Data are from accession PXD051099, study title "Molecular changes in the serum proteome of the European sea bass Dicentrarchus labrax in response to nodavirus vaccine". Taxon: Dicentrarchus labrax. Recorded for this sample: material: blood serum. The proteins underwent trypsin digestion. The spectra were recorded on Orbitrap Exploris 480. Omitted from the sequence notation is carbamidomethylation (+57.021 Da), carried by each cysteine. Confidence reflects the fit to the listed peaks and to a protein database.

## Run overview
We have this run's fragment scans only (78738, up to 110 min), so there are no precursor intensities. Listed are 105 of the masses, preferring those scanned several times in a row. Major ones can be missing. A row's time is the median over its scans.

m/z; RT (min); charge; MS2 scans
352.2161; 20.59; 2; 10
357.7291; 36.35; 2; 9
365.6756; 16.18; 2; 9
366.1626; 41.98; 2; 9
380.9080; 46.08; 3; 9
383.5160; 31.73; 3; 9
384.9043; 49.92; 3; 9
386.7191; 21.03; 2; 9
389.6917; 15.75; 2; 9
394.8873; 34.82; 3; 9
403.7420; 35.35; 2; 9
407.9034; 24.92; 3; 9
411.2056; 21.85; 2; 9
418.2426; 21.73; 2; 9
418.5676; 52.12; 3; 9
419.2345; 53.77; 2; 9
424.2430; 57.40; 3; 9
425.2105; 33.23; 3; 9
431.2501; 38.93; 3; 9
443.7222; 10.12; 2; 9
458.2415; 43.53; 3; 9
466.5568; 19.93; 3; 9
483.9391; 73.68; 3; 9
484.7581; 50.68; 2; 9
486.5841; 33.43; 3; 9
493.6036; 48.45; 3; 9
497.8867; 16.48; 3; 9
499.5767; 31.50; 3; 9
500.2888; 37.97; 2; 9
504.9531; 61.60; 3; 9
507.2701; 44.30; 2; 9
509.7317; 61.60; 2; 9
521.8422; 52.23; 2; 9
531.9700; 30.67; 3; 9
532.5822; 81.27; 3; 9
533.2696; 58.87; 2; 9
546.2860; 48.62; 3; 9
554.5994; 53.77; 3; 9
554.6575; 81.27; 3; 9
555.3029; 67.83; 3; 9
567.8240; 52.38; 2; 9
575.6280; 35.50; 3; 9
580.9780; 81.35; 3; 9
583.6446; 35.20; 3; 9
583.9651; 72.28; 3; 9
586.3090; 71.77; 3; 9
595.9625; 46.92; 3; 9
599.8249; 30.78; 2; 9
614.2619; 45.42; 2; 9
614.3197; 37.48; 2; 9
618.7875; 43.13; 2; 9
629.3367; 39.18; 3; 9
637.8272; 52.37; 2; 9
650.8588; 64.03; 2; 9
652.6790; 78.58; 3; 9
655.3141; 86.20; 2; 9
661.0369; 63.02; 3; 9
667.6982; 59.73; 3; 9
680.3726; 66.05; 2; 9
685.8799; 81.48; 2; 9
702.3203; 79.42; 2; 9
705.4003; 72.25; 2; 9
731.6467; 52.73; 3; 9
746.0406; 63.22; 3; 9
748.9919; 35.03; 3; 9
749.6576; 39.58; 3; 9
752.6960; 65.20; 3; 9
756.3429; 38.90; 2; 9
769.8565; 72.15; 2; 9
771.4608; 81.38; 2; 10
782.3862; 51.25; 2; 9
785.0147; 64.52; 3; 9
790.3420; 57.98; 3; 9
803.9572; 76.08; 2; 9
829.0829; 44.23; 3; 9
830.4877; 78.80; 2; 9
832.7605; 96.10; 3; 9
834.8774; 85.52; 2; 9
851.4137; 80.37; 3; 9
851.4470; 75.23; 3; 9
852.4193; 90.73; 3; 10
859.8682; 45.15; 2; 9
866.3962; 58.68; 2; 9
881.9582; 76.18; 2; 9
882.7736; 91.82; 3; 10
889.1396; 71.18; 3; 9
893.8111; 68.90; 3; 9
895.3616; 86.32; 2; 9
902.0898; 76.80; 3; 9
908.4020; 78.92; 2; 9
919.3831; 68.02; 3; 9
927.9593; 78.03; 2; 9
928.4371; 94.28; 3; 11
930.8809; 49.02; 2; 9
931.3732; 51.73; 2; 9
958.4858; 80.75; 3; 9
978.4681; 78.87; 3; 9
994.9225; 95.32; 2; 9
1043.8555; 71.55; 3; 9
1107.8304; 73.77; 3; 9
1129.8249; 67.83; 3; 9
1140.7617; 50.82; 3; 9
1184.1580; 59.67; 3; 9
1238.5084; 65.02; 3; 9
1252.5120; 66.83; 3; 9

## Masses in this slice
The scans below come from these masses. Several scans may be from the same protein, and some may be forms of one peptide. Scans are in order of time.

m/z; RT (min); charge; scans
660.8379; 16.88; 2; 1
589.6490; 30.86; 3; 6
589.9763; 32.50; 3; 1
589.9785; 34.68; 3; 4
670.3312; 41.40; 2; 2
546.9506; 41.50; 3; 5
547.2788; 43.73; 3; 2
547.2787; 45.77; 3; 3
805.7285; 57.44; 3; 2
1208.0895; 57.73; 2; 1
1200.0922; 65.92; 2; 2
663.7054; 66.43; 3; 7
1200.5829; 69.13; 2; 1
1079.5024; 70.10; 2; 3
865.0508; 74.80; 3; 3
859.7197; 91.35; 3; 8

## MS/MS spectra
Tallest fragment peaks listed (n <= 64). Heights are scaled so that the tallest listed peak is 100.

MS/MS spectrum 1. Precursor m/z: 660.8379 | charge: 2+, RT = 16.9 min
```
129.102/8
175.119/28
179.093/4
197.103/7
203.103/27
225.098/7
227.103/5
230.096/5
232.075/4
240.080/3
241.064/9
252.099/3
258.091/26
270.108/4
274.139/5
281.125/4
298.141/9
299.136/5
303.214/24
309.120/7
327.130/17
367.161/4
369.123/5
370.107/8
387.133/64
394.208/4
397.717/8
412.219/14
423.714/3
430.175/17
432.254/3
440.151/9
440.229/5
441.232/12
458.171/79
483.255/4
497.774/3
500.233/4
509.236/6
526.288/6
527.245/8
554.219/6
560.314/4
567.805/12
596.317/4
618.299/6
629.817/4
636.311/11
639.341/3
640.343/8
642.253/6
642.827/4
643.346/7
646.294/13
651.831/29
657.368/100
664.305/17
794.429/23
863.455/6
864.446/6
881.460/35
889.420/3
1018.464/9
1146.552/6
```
Fragment assignments: no assignments
Suggested sequence: none found

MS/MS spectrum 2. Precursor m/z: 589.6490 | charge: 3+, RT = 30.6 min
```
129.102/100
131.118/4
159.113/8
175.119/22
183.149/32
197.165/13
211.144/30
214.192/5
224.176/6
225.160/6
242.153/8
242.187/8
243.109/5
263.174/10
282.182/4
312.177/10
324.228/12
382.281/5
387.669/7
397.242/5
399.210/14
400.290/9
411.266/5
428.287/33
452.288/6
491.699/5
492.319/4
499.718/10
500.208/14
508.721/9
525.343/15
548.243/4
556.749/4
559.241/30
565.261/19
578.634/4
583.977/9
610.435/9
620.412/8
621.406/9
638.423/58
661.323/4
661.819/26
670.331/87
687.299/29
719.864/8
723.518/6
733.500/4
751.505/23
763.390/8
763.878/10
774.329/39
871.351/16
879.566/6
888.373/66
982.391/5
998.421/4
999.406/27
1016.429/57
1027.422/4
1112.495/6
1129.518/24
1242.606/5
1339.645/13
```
Fragment assignments:
175.119 y1 +R
312.177 y2 +H
399.210 y3 +S
559.241 y4 +C
687.299 y5 +Q
774.329 y6 +S
387.669 y6^2
888.373 y7 +N
1016.429 y8 +Q
508.721 y8^2
1129.518 y9 +I
565.261 y9^2
1242.606 y10 +I
1339.645 y11 +P
670.331 y11^2
719.864 y12^2 +V
242.187 b2 +KL
428.287 b4 +SV
525.343 b5 +P
263.174 b5^2
638.423 b6 +I
751.505 b7 +I
879.566 b8 +Q
871.351 y7-NH3
998.421 y8-H2O
999.406 y8-NH3
499.718 y8-H2O^2
500.208 y8-NH3^2
1112.495 y9-NH3
556.749 y9-NH3^2
661.323 y11-H2O^2
661.819 y11-NH3^2
224.176 b2-H2O
225.160 b2-NH3
620.412 b6-H2O
733.500 b7-H2O
214.192 a2
400.290 a4
583.977 p-NH3^3
183.149 int PI-CO
211.144 int PI
243.109 int QN
324.228 int PII
397.242 int LSVP
452.288 int PIIQ
Suggested sequence: KLSVPIIQNSQCSHR
Confidence: 99%

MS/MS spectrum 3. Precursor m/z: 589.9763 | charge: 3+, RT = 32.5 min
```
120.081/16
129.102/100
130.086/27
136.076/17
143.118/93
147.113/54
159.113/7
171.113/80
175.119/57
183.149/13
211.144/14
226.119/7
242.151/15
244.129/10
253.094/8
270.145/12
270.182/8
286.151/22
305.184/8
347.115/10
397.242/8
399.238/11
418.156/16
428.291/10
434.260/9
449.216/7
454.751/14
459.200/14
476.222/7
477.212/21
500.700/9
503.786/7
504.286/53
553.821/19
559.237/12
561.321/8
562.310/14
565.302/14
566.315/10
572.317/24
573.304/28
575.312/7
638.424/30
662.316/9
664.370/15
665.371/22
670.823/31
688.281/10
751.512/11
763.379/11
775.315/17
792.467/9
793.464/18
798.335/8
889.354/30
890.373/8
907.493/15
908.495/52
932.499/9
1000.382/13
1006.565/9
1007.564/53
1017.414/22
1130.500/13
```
Compared with scan 2, this peptide measures about 0.98 Da heavier. Recurring here: that scan's b4, b6, b7, y1 and y4. Moved by the same mass: that scan's y5 to 688.281, y6 to 775.315, y7 to 889.354, y8 to 1017.414, y9 to 1130.500.
Fragment assignments:
175.119 y1 +R
559.237 y4 +CSH
688.281 y5 +Q(+0.98)
775.315 y6 +S
889.354 y7 +N
1017.414 y8 +Q
1130.500 y9 +I
670.823 y11^2 +PI
428.291 b4
638.424 b6 +PI
751.512 b7 +I
1000.382 y8-NH3
500.700 y8-NH3^2
662.316 y11-NH3^2
397.242 int LSVP
Suggested sequence: KLSVPIIQNSQ(+0.98)CSHR
Confidence: 99%

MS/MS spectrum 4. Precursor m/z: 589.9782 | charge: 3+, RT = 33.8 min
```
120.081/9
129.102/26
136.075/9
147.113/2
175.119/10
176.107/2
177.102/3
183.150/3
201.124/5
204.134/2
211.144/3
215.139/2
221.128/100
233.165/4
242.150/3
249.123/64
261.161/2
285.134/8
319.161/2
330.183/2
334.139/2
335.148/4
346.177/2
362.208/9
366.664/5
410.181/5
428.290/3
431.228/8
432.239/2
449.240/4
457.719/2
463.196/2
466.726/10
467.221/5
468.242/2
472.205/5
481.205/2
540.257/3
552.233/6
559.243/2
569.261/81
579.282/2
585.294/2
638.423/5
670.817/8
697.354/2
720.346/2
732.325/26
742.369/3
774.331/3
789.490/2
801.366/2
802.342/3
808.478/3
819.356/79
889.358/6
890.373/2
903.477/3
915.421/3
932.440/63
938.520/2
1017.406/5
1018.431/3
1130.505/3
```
The same precursor as scan 3. A modification may sit on another residue here, which would move the fragments between the two sites. Shared peaks include that scan's b4, b6, y1, y4, y7, y8, y9 and y11^2.
Fragment assignments:
175.119 y1 +R
559.243 y4 +CSH
774.331 y6 +SQ
889.358 y7 +N(+0.98)
1017.406 y8 +Q
1130.505 y9 +I
670.817 y11^2 +PI
720.346 y12^2 +V
428.290 b4
638.423 b6 +PI
335.148 y5-H2O^2
Suggested sequence: KLSVPIIQN(+0.98)SQCSHR
Confidence: 75%

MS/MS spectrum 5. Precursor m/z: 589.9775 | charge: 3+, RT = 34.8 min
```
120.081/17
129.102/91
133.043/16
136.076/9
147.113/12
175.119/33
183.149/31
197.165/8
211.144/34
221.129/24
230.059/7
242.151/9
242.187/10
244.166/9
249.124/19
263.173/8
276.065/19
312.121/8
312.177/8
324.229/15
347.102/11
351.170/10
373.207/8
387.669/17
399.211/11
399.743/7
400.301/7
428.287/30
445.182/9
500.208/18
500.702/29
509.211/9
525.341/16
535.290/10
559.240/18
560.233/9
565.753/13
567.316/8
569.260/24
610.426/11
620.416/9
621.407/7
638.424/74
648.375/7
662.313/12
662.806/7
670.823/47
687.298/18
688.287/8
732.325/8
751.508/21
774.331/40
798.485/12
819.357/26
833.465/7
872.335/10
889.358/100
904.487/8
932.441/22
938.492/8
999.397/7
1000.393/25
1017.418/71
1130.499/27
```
The same precursor as scan 3, but 2 min later. A modification may sit on another residue here, which would move the fragments between the two sites. The peaks in common include that scan's b6, b7, y1, y4, y7, y8, y9 and y11^2.
Fragment assignments:
175.119 y1 +R
312.177 y2 +H
399.211 y3 +S
559.240 y4 +C
687.298 y5 +Q
774.331 y6 +S
387.669 y6^2
889.358 y7 +N(+0.98)
445.182 y7^2
1017.418 y8 +Q
509.211 y8^2
1130.499 y9 +I
565.753 y9^2
670.823 y11^2 +PI
242.187 b2 +KL
428.287 b4 +SV
525.341 b5 +P
263.173 b5^2
638.424 b6 +I
751.508 b7 +I
872.335 y7-NH3
999.397 y8-H2O
1000.393 y8-NH3
500.208 y8-H2O^2
500.702 y8-NH3^2
662.313 y11-NH3^2
620.416 b6-H2O
610.426 a6
183.149 int PI-CO
211.144 int PI
242.151 int IQ
324.229 int PII
567.316 int PIIQN(+0.98)
133.043 immonium C(cam)
Suggested sequence: KLSVPIIQN(+0.98)SQCSHR
Confidence: 99%

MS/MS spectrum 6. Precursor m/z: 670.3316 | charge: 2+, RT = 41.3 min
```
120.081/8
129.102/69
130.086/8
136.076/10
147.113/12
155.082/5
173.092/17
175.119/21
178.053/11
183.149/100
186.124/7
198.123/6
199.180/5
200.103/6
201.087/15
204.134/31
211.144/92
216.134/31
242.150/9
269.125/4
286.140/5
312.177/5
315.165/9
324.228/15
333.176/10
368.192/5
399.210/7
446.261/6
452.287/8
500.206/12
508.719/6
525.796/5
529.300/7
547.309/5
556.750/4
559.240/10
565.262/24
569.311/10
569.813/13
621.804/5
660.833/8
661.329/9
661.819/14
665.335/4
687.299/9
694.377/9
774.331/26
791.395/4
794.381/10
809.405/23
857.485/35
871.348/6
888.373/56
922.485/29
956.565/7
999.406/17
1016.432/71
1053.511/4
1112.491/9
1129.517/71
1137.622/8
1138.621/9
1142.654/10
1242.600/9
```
Against scan 2, the neutral mass is about 427.28 Da lighter. Shared peaks include that scan's y5, y6, y7, y8, y8^2, y9, y9^2 and y10. Moved by the same mass: that scan's b6 to 211.144 (b2 here), b7 to 324.228 (b3 here), b8 to 452.287 (b4 here).
Fragment assignments:
175.119 y1 +R
312.177 y2 +H
399.210 y3 +S
559.240 y4 +C
687.299 y5 +Q
774.331 y6 +S
888.373 y7 +N
1016.432 y8 +Q
508.719 y8^2
1129.517 y9 +I
565.262 y9^2
1242.600 y10 +I
621.804 y10^2
211.144 b2 +PI
324.228 b3 +I
452.287 b4 +Q
871.348 y7-NH3
999.406 y8-NH3
500.206 y8-NH3^2
1112.491 y9-NH3
556.750 y9-NH3^2
183.149 a2
661.329 p-H2O^2
661.819 p-NH3^2
242.150 int IQ
Suggested sequence: PIIQNSQCSHR
Confidence: 99%

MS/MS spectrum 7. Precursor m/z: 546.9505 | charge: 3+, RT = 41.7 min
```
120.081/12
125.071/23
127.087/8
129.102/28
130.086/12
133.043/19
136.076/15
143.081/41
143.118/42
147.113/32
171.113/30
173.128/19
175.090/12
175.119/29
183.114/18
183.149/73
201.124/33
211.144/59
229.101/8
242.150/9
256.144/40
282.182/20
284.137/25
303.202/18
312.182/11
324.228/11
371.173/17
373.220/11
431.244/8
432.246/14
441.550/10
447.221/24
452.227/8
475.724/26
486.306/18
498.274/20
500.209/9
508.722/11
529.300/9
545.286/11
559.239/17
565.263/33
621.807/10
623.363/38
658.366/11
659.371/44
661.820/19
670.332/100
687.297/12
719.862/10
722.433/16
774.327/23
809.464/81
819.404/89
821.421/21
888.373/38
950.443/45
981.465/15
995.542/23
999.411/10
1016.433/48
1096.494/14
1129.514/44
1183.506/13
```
Compared with scan 2, the neutral mass is about 128.10 Da lighter. Shared peaks include scan 2's y6, y7, y8, y8^2, y9, y9^2, y11^2 and y12^2.
Fragment assignments:
175.119 y1 +R
312.182 y2 +H
559.239 y4 +CS
687.297 y5 +Q
774.327 y6 +S
888.373 y7 +N
1016.433 y8 +Q
508.722 y8^2
1129.514 y9 +I
565.263 y9^2
621.807 y10^2 +I
670.332 y11^2 +P
447.221 y11^3
719.862 y12^2 +V
201.124 b2 +LS
999.411 y8-NH3
500.209 y8-NH3^2
661.820 y11-NH3^2
183.114 b2-H2O
282.182 b3-H2O
173.128 a2
324.228 int PII
133.043 immonium C(cam)
Suggested sequence: LSVPIIQNSQCSHR
Confidence: 99%
Probably co-isolated: VAADTSDCYLNFHK, 3+, precursor 547.58. Ions: y1 147.113, b2 171.113, b3 242.150, y4 545.286, y5 658.366, y7 981.465, y8 1096.494

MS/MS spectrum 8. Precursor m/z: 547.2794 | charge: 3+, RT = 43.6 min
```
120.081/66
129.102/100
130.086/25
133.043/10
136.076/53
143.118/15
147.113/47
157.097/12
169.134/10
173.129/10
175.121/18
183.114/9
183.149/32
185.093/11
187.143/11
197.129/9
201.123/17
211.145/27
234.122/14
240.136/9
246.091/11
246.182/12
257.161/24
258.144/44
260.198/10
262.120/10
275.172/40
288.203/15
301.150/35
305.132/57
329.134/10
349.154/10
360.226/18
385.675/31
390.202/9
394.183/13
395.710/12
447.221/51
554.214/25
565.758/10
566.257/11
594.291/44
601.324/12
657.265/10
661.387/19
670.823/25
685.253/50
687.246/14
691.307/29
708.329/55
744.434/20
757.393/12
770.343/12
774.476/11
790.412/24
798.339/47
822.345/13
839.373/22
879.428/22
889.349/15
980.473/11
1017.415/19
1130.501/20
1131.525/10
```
Fragment assignments:
175.121 y1 +R
1017.415 y8
1130.501 y9 +I
565.758 y9^2
670.823 y11^2 +PI
201.123 b2 +LS
183.114 b2-H2O
173.129 a2
133.043 immonium C(cam)
566.257 y9^2 13C
Suggested sequence: LSVPIIQN(+0.98)SQCSHR
Confidence: 40%
Other contenders: LSVPIIQNSQ(+0.98)CSHR, 35%
The fragments leave the site open.

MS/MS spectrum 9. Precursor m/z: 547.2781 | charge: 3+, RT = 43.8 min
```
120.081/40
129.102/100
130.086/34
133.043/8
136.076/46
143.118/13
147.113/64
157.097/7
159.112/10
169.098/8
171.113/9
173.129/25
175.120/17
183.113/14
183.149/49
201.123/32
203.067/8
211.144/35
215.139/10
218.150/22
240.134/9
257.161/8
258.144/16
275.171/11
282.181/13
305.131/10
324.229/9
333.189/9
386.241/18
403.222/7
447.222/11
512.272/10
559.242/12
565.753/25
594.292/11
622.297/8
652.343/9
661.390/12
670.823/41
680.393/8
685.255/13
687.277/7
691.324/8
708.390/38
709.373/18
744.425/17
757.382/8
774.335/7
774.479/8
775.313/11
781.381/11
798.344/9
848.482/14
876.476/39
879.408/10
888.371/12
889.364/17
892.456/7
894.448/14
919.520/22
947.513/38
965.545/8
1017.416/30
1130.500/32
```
Fragment assignments:
175.120 y1 +R
559.242 y4 +CSH
774.335 y6 +SQ
888.371 y7 +N
1017.416 y8 +Q(+0.98)
1130.500 y9 +I
565.753 y9^2
622.297 y10^2 +I
670.823 y11^2 +P
201.123 b2 +LS
183.113 b2-H2O
282.181 b3-H2O
848.482 b8-H2O
173.129 a2
324.229 int PII
133.043 immonium C(cam)
Suggested sequence: LSVPIIQ(+0.98)NSQCSHR
Confidence: 40%
Other contenders: LSVPIIQNSQ(+0.98)CSHR, 30%; LSVPIIQN(+0.98)SQCSHR, 25%
The fragments leave the site open.

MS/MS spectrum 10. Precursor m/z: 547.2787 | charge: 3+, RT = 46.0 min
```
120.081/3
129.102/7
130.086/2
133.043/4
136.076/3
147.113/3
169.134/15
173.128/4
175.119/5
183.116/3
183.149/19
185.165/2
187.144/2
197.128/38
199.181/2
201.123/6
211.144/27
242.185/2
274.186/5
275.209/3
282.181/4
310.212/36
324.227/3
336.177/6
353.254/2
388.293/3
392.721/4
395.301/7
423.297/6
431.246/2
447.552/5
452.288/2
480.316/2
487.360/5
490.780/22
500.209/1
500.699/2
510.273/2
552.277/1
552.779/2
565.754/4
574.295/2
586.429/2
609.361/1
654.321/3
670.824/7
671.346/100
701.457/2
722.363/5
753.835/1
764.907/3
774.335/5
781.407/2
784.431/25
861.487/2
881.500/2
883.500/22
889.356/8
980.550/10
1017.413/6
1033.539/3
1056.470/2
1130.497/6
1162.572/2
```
Compared with scan 7, the neutral mass is about 0.98 Da heavier. The peaks in common include that scan's b2, y1 and y6. Shifted by that mass, divided by the ion's charge: that scan's y7 to 889.356, y8 to 1017.413, y9 to 1130.497, y9^2 to 565.754, y11^2 to 670.824.
Fragment assignments:
175.119 y1 +R
774.335 y6
889.356 y7 +N(+0.98)
1017.413 y8 +Q
1130.497 y9 +I
565.754 y9^2
670.824 y11^2 +PI
447.552 y11^3
201.123 b2 +LS
500.209 y8-H2O^2
500.699 y8-NH3^2
183.116 b2-H2O
282.181 b3-H2O
173.128 a2
133.043 immonium C(cam)
Suggested sequence: LSVPIIQN(+0.98)SQCSHR
Confidence: 85%

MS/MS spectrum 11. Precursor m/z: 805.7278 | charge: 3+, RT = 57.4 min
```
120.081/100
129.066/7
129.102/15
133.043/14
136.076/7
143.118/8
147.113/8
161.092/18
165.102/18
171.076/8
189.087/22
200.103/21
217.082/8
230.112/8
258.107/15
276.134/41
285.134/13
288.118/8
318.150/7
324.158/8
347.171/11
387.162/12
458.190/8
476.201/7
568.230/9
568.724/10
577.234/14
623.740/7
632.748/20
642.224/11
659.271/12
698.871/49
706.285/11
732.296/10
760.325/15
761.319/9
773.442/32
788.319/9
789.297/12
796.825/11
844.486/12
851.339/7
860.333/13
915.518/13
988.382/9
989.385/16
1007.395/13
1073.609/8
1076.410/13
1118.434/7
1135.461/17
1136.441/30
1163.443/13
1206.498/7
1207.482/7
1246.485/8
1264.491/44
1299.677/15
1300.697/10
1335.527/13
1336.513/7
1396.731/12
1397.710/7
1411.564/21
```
Fragment assignments:
147.113 y1 +K
773.442 y7
844.486 y8 +A
915.518 y9 +A
1299.677 y13
1396.731 y14 +P
698.871 y14^2
318.150 b3 +GIM(+15.99)
129.102 y1-H2O
143.118 a2
Suggested sequence: GIM(+15.99)TTAANENPPESAAAPTSDLLK
Confidence: 90%

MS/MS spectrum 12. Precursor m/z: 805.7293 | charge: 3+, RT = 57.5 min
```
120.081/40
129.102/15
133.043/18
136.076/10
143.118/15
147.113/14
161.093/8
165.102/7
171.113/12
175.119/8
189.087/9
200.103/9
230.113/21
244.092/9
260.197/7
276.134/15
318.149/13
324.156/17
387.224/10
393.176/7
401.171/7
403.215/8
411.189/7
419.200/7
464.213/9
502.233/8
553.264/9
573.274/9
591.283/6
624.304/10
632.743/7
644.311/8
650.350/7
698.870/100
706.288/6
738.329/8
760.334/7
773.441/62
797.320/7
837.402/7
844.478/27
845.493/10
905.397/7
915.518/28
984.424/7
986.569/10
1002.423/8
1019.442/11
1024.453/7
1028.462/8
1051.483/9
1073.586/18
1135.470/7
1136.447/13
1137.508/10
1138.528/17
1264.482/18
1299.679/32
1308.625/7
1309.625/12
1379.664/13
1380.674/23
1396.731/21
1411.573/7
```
Same precursor as scan 11 and at about the same time. The peaks in common include that scan's b3, y1, y7, y8, y9, y13, y14 and y14^2.
Fragment assignments:
147.113 y1 +K
260.197 y2 +L
773.441 y7
387.224 y7^2
844.478 y8 +A
915.518 y9 +A
1073.586 y11 +SA
1299.679 y13 +PE
650.350 y13^2
1396.731 y14 +P
698.870 y14^2
171.113 b2 +GI
318.149 b3 +M(+15.99)
419.200 b4 +T
591.283 b6 +TA
905.397 b9 +ANE
1019.442 b10 +N
129.102 y1-H2O
502.233 b5-H2O
573.274 b6-H2O
644.311 b7-H2O
1002.423 b10-NH3
143.118 a2
161.093 int TS-CO
189.087 int TS
230.113 int SAA
244.092 int NE
324.156 int PPE
411.189 int PPES
553.264 int PPESAA
Suggested sequence: GIM(+15.99)TTAANENPPESAAAPTSDLLK
Confidence: 99%

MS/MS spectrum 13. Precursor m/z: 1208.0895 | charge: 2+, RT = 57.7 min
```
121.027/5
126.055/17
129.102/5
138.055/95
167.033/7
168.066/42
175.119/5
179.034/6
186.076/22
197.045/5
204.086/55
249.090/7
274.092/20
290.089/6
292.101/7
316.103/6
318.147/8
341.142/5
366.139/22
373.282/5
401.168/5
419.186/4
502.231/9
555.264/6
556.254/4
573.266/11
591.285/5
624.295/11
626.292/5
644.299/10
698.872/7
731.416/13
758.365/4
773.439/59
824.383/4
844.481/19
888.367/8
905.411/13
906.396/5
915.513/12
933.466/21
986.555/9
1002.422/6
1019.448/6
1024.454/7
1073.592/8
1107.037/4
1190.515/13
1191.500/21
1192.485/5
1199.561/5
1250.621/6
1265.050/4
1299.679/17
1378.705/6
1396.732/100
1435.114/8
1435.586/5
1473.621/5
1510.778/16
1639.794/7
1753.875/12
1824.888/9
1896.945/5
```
Same neutral mass as scan 12, in a different charge state and at about the same time. Shared peaks include that scan's b10, y7, y8, y9, y11, y13, y14 and y14^2.
Fragment assignments:
373.282 y3 +LLK
773.439 y7
844.481 y8 +A
915.513 y9 +A
986.555 y10 +A
1073.592 y11 +S
1299.679 y13 +PE
1396.732 y14 +P
698.872 y14^2
1510.778 y15 +N
1639.794 y16 +E
1753.875 y17 +N
1824.888 y18 +A
318.147 b3 +GIM(+15.99)
591.285 b6 +TTA
905.411 b9 +ANE
1019.448 b10 +N
129.102 y1-H2O
1378.705 y14-H2O
502.231 b5-H2O
573.266 b6-H2O
644.299 b7-H2O
758.365 b8-H2O
888.367 b9-NH3
1002.422 b10-NH3
1199.561 p-NH3^2
249.090 int M(+15.99)T
401.168 int PTSD
Suggested sequence: GIM(+15.99)TTAANENPPESAAAPTSDLLK
Confidence: 99%

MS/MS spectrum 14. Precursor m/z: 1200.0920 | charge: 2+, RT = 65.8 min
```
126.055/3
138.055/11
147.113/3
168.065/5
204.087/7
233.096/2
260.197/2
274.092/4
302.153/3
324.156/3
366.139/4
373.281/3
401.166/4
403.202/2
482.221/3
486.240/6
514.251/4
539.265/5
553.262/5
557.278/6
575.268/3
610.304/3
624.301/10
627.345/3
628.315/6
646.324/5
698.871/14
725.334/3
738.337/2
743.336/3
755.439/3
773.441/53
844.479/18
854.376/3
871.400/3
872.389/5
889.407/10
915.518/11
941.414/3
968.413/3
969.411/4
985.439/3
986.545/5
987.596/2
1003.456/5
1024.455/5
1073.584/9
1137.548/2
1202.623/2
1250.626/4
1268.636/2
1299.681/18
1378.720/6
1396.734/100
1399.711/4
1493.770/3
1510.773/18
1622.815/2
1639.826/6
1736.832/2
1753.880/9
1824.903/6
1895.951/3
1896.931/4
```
Relative to scan 11, this peptide measures about 15.99 Da lighter. Shared peaks include scan 11's y1, y7, y8, y9, y13, y14 and y14^2. Shifted by that mass: that scan's b3 to 302.153.
Fragment assignments:
147.113 y1 +K
260.197 y2 +L
373.281 y3 +L
773.441 y7
844.479 y8 +A
915.518 y9 +A
986.545 y10 +A
1073.584 y11 +S
1202.623 y12 +E
1299.681 y13 +P
1396.734 y14 +P
698.871 y14^2
1510.773 y15 +N
1639.826 y16 +E
1753.880 y17 +N
1824.903 y18 +A
1895.951 y19 +A
302.153 b3 +GIM
403.202 b4 +T
646.324 b7 +TAA
889.407 b9 +NE
1003.456 b10 +N
755.439 y7-H2O
1378.720 y14-H2O
1736.832 y17-NH3
486.240 b5-H2O
557.278 b6-H2O
628.315 b7-H2O
743.336 b8-NH3
871.400 b9-H2O
872.389 b9-NH3
985.439 b10-H2O
233.096 int MT
324.156 int PPE
401.166 int PTSD
514.251 int PTSDL
553.262 int PPESAA
Suggested sequence: GIMTTAANENPPESAAAPTSDLLK
Confidence: 99%

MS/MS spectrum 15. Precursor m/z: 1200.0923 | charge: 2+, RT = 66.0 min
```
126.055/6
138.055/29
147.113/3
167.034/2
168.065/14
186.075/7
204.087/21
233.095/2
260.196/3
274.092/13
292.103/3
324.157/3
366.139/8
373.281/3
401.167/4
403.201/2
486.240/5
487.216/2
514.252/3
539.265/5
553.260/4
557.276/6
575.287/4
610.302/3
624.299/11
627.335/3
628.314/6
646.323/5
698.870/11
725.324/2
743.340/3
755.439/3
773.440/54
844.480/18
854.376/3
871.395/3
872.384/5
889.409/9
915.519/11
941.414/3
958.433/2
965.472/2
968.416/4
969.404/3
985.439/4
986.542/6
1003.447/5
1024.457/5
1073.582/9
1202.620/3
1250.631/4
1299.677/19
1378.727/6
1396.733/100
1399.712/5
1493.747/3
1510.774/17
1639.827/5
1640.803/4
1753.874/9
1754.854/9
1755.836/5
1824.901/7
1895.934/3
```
Same precursor as scan 14 and at about the same time. Shared peaks include that scan's y13, y14, y14^2, y15, y16, y17, y18 and y19.
Fragment assignments:
147.113 y1 +K
260.196 y2 +L
373.281 y3 +L
773.440 y7
844.480 y8 +A
915.519 y9 +A
986.542 y10 +A
1073.582 y11 +S
1202.620 y12 +E
1299.677 y13 +P
1396.733 y14 +P
698.870 y14^2
1510.774 y15 +N
1639.827 y16 +E
1753.874 y17 +N
1824.901 y18 +A
1895.934 y19 +A
403.201 b4
575.287 b6 +TA
646.323 b7 +A
889.409 b9 +NE
1003.447 b10 +N
1378.727 y14-H2O
1493.747 y15-NH3
486.240 b5-H2O
557.276 b6-H2O
628.314 b7-H2O
743.340 b8-NH3
871.395 b9-H2O
872.384 b9-NH3
985.439 b10-H2O
233.095 int MT
324.157 int PPE
401.167 int PTSD
514.252 int PTSDL
553.260 int PPESAA
627.335 int PTSDLL
Suggested sequence: GIMTTAANENPPESAAAPTSDLLK
Confidence: 99%

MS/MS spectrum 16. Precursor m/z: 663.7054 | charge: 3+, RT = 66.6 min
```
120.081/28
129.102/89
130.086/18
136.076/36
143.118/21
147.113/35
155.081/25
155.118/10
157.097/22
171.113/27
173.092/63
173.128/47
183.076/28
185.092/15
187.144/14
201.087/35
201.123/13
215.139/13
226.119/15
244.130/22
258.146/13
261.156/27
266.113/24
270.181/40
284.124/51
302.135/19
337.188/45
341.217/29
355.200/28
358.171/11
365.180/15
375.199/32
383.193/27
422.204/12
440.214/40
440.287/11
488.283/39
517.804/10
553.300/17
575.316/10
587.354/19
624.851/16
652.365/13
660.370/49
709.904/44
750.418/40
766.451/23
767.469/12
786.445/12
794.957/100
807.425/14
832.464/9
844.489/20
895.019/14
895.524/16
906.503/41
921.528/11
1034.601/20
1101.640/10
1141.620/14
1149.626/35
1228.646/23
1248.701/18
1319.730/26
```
Fragment assignments: no assignments
Suggested sequence: unassigned

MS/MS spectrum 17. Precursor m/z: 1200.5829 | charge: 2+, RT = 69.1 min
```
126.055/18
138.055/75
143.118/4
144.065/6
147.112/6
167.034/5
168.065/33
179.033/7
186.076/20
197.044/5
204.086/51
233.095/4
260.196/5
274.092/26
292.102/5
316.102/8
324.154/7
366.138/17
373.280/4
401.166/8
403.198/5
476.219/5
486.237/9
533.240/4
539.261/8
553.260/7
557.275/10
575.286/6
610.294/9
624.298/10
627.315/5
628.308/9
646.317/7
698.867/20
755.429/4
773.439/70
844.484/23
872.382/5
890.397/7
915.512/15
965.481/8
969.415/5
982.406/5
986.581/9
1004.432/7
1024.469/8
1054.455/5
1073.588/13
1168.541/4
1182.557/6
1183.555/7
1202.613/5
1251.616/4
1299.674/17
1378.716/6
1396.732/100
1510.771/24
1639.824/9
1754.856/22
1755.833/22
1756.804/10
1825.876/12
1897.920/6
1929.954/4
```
Relative to scan 15, the neutral mass is about 0.98 Da heavier. Recurring here: scan 15's y9, y11, y12, y13, y14, y14^2, y15 and y16. Moved by the same mass: scan 15's b9 to 890.397, b10 to 1004.432, y17 to 1754.856, y18 to 1825.876.
Fragment assignments:
147.112 y1 +K
260.196 y2 +L
373.280 y3 +L
773.439 y7
844.484 y8 +A
915.512 y9 +A
1073.588 y11 +SA
1202.613 y12 +E
1299.674 y13 +P
1396.732 y14 +P
698.867 y14^2
1510.771 y15 +N
1639.824 y16 +E
1754.856 y17 +N(+0.98)
1825.876 y18 +A
403.198 b4
575.286 b6 +TA
646.317 b7 +A
890.397 b9 +N(+0.98)E
1004.432 b10 +N
755.429 y7-H2O
1378.716 y14-H2O
486.237 b5-H2O
557.275 b6-H2O
628.308 b7-H2O
872.382 b9-H2O
143.118 a2
233.095 int MT
324.154 int PPE
401.166 int PTSD
553.260 int PPESAA
Suggested sequence: GIMTTAAN(+0.98)ENPPESAAAPTSDLLK
Confidence: 99%

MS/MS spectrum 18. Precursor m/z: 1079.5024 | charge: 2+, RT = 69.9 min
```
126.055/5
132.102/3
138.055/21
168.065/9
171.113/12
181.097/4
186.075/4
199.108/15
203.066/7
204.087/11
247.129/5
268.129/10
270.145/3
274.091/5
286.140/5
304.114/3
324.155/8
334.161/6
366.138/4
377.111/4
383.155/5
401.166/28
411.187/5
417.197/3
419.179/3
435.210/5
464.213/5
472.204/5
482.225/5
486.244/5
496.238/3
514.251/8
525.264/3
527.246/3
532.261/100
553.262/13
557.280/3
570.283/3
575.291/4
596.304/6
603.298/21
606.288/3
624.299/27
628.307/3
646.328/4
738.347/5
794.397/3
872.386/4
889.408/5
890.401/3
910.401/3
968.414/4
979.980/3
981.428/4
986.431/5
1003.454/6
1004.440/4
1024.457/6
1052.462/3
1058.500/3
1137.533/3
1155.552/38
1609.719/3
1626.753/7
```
Compared with scan 14, the neutral mass is about 241.18 Da lighter. The peaks in common include scan 14's b7, b9 and b10. Moved by the same mass: that scan's y3 to 132.102 (y1 here), y7 to 532.261 (y5 here), y8 to 603.298 (y6 here), y13 to 1058.500 (y11 here), y14 to 1155.552 (y12 here).
Fragment assignments:
132.102 y1 +L
247.129 y2 +D
334.161 y3 +S
435.210 y4 +T
532.261 y5 +P
603.298 y6 +A
1058.500 y11
1155.552 y12 +P
171.113 b2 +GI
575.291 b6
646.328 b7 +A
889.408 b9 +NE
1003.454 b10 +N
1626.753 b17
417.197 y4-H2O
514.251 y5-H2O
1137.533 y12-H2O
557.280 b6-H2O
628.307 b7-H2O
872.386 b9-NH3
986.431 b10-NH3
1609.719 b17-NH3
181.097 int PT-H2O
199.108 int PT
203.066 int SD
268.129 int PTS-H2O
270.145 int APT
286.140 int PTS
304.114 int TSD
324.155 int PPE
401.166 int PTSD
411.187 int PPES
482.225 int PPESA
527.246 int PESAAA
553.262 int PPESAA
Suggested sequence: GIMTTAANENPPESAAAPTSDL
Confidence: 99%

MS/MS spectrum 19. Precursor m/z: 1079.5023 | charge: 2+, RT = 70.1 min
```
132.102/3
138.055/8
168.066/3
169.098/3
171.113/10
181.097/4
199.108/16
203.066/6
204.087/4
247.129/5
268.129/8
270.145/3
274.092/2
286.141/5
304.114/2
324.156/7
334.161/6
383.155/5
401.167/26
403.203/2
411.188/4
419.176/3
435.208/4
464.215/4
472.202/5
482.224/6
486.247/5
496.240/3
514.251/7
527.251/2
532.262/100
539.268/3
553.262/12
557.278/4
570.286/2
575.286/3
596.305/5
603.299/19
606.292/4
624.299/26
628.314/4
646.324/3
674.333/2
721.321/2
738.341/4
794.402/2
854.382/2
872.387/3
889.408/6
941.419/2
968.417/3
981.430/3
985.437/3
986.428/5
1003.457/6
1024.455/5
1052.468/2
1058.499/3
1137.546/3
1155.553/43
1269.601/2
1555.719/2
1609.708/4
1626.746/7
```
The same precursor as scan 18 and at about the same time. Recurring here: scan 18's y1, y2, y3, y4, y5, y6, y11 and y12.
Fragment assignments:
132.102 y1 +L
247.129 y2 +D
334.161 y3 +S
435.208 y4 +T
532.262 y5 +P
603.299 y6 +A
674.333 y7 +A
1058.499 y11
1155.553 y12 +P
1269.601 y13 +N
171.113 b2 +GI
403.203 b4 +MT
575.286 b6 +TA
646.324 b7 +A
889.408 b9 +NE
1003.457 b10 +N
1555.719 b16
1626.746 b17 +A
514.251 y5-H2O
1137.546 y12-H2O
557.278 b6-H2O
628.314 b7-H2O
872.387 b9-NH3
985.437 b10-H2O
986.428 b10-NH3
1609.708 b17-NH3
169.098 int AP
181.097 int PT-H2O
199.108 int PT
203.066 int SD
268.129 int PTS-H2O
270.145 int APT
286.141 int PTS
304.114 int TSD
324.156 int PPE
401.167 int PTSD
411.188 int PPES
482.224 int PPESA
553.262 int PPESAA
Suggested sequence: GIMTTAANENPPESAAAPTSDL
Confidence: 99%

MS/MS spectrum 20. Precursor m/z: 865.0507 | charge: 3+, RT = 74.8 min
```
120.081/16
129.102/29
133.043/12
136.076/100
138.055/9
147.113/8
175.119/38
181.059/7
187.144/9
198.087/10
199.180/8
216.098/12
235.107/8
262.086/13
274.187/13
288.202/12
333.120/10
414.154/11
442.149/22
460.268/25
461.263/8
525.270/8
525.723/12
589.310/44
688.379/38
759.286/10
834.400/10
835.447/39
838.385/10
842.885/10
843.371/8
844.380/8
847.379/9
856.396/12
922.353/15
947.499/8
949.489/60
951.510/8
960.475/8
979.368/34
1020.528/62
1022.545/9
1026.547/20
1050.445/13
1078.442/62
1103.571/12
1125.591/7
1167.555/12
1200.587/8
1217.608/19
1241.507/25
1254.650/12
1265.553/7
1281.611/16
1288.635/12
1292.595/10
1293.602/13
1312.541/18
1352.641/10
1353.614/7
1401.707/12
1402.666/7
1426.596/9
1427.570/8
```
Fragment assignments:
175.119 y1 +R
274.187 y2 +V
460.268 y3 +W
589.310 y4 +E
688.379 y5 +V
835.447 y6 +F
949.489 y7 +N
1020.528 y8 +A
1167.555 y9 +M(+15.99)
1281.611 y10 +N
1352.641 y11 +A
442.149 b4
759.286 b7 +PGY
922.353 b8 +Y
979.368 b9 +G
1078.442 b10 +V
1241.507 b11 +Y
1312.541 b12 +A
1426.596 b13 +N
1103.571 y9-CH4SO
1217.608 y10-CH4SO
414.154 a4
1050.445 a10
235.107 int YA
262.086 int NM(+15.99)
120.081 immonium F
133.043 immonium C(cam)
136.076 immonium Y
Suggested sequence: GCSHPGYYGVYANM(+15.99)ANFVEWVR
Confidence: 99%

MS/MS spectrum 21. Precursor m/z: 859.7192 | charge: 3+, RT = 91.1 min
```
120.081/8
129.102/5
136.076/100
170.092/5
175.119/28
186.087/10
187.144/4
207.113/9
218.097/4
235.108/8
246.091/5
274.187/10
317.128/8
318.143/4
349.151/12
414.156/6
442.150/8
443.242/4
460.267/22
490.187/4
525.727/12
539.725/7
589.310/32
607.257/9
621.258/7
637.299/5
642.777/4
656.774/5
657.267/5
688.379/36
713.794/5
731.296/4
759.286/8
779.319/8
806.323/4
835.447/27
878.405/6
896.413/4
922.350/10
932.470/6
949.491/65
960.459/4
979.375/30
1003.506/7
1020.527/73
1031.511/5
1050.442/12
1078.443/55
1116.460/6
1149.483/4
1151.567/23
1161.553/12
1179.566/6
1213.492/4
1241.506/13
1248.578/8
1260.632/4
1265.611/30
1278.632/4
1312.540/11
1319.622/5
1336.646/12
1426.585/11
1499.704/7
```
Compared with scan 20, this peptide measures about 15.99 Da lighter. Recurring here: that scan's y1, y2, y3, y4, y5, y6, y7 and y8. Shifted by that mass: that scan's y9 to 1151.567, y10 to 1265.611, y11 to 1336.646.
Fragment assignments:
175.119 y1 +R
274.187 y2 +V
460.267 y3 +W
589.310 y4 +E
688.379 y5 +V
835.447 y6 +F
949.491 y7 +N
1020.527 y8 +A
1151.567 y9 +M
1265.611 y10 +N
1336.646 y11 +A
1499.704 y12 +Y
442.150 b4
759.286 b7 +PGY
922.350 b8 +Y
979.375 b9 +G
490.187 b9^2
1078.443 b10 +V
539.725 b10^2
1241.506 b11 +Y
621.258 b11^2
1312.540 b12 +A
656.774 b12^2
1426.585 b13 +N
713.794 b13^2
779.319 b14^2 +M
443.242 y3-NH3
932.470 y7-NH3
1003.506 y8-NH3
1248.578 y10-NH3
1319.622 y11-NH3
806.323 b15-NH3^2
1050.442 b19-H2O^2
414.156 a4
731.296 a7
186.087 int AN
207.113 int YA-CO
218.097 int NM-CO
235.108 int YA
246.091 int NM
317.128 int ANM
318.143 int PGY
349.151 int YAN
637.299 int PGYYGV
120.081 immonium F
136.076 immonium Y
Suggested sequence: GCSHPGYYGVYANMANFVEWVR
Confidence: 99%

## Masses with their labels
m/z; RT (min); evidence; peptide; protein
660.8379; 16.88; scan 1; not assigned; -
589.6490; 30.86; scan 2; KLSVPIIQNSQCSHR; Coagulation factor VIIi (A0A8P4KKF0)
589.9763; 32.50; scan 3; KLSVPIIQNSQ(+0.98)CSHR; Coagulation factor VIIi (A0A8P4KKF0)
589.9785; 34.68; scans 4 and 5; KLSVPIIQN(+0.98)SQCSHR; Coagulation factor VIIi (A0A8P4KKF0)
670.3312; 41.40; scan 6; PIIQNSQCSHR; Coagulation factor VIIi (A0A8P4KKF0)
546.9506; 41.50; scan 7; LSVPIIQNSQCSHR; Coagulation factor VIIi (A0A8P4KKF0)
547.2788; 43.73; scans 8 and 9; LSVPIIQ(+0.98)NSQCSHR (site uncertain); Coagulation factor VIIi (A0A8P4KKF0)
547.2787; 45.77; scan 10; LSVPIIQN(+0.98)SQCSHR; Coagulation factor VIIi (A0A8P4KKF0)
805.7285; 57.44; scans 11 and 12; GIM(+15.99)TTAANENPPESAAAPTSDLLK; Coagulation factor VIIi (A0A8P4KKF0)
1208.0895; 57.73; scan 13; GIM(+15.99)TTAANENPPESAAAPTSDLLK; Coagulation factor VIIi (A0A8P4KKF0)
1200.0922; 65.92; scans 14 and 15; GIMTTAANENPPESAAAPTSDLLK; Coagulation factor VIIi (A0A8P4KKF0)
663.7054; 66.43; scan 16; not assigned; -
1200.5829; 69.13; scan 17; GIMTTAAN(+0.98)ENPPESAAAPTSDLLK; Coagulation factor VIIi (A0A8P4KKF0)
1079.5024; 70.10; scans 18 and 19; GIMTTAANENPPESAAAPTSDL; Coagulation factor VIIi (A0A8P4KKF0)
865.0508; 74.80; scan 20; GCSHPGYYGVYANM(+15.99)ANFVEWVR; Coagulation factor VIIi (A0A8P4KKF0)
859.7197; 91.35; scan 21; GCSHPGYYGVYANMANFVEWVR; Coagulation factor VIIi (A0A8P4KKF0)

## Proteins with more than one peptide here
- Scans 2, 3, 5, 6, 7, 9, 10, 11, 12, 13, 14, 15, 17, 18, 19, 20 and 21: 6 peptides of Coagulation factor VIIi (A0A8P4KKF0). These scans cover residues 348-362 and 411-456 of its 460 residues. Scans 4 and 8 may belong here too.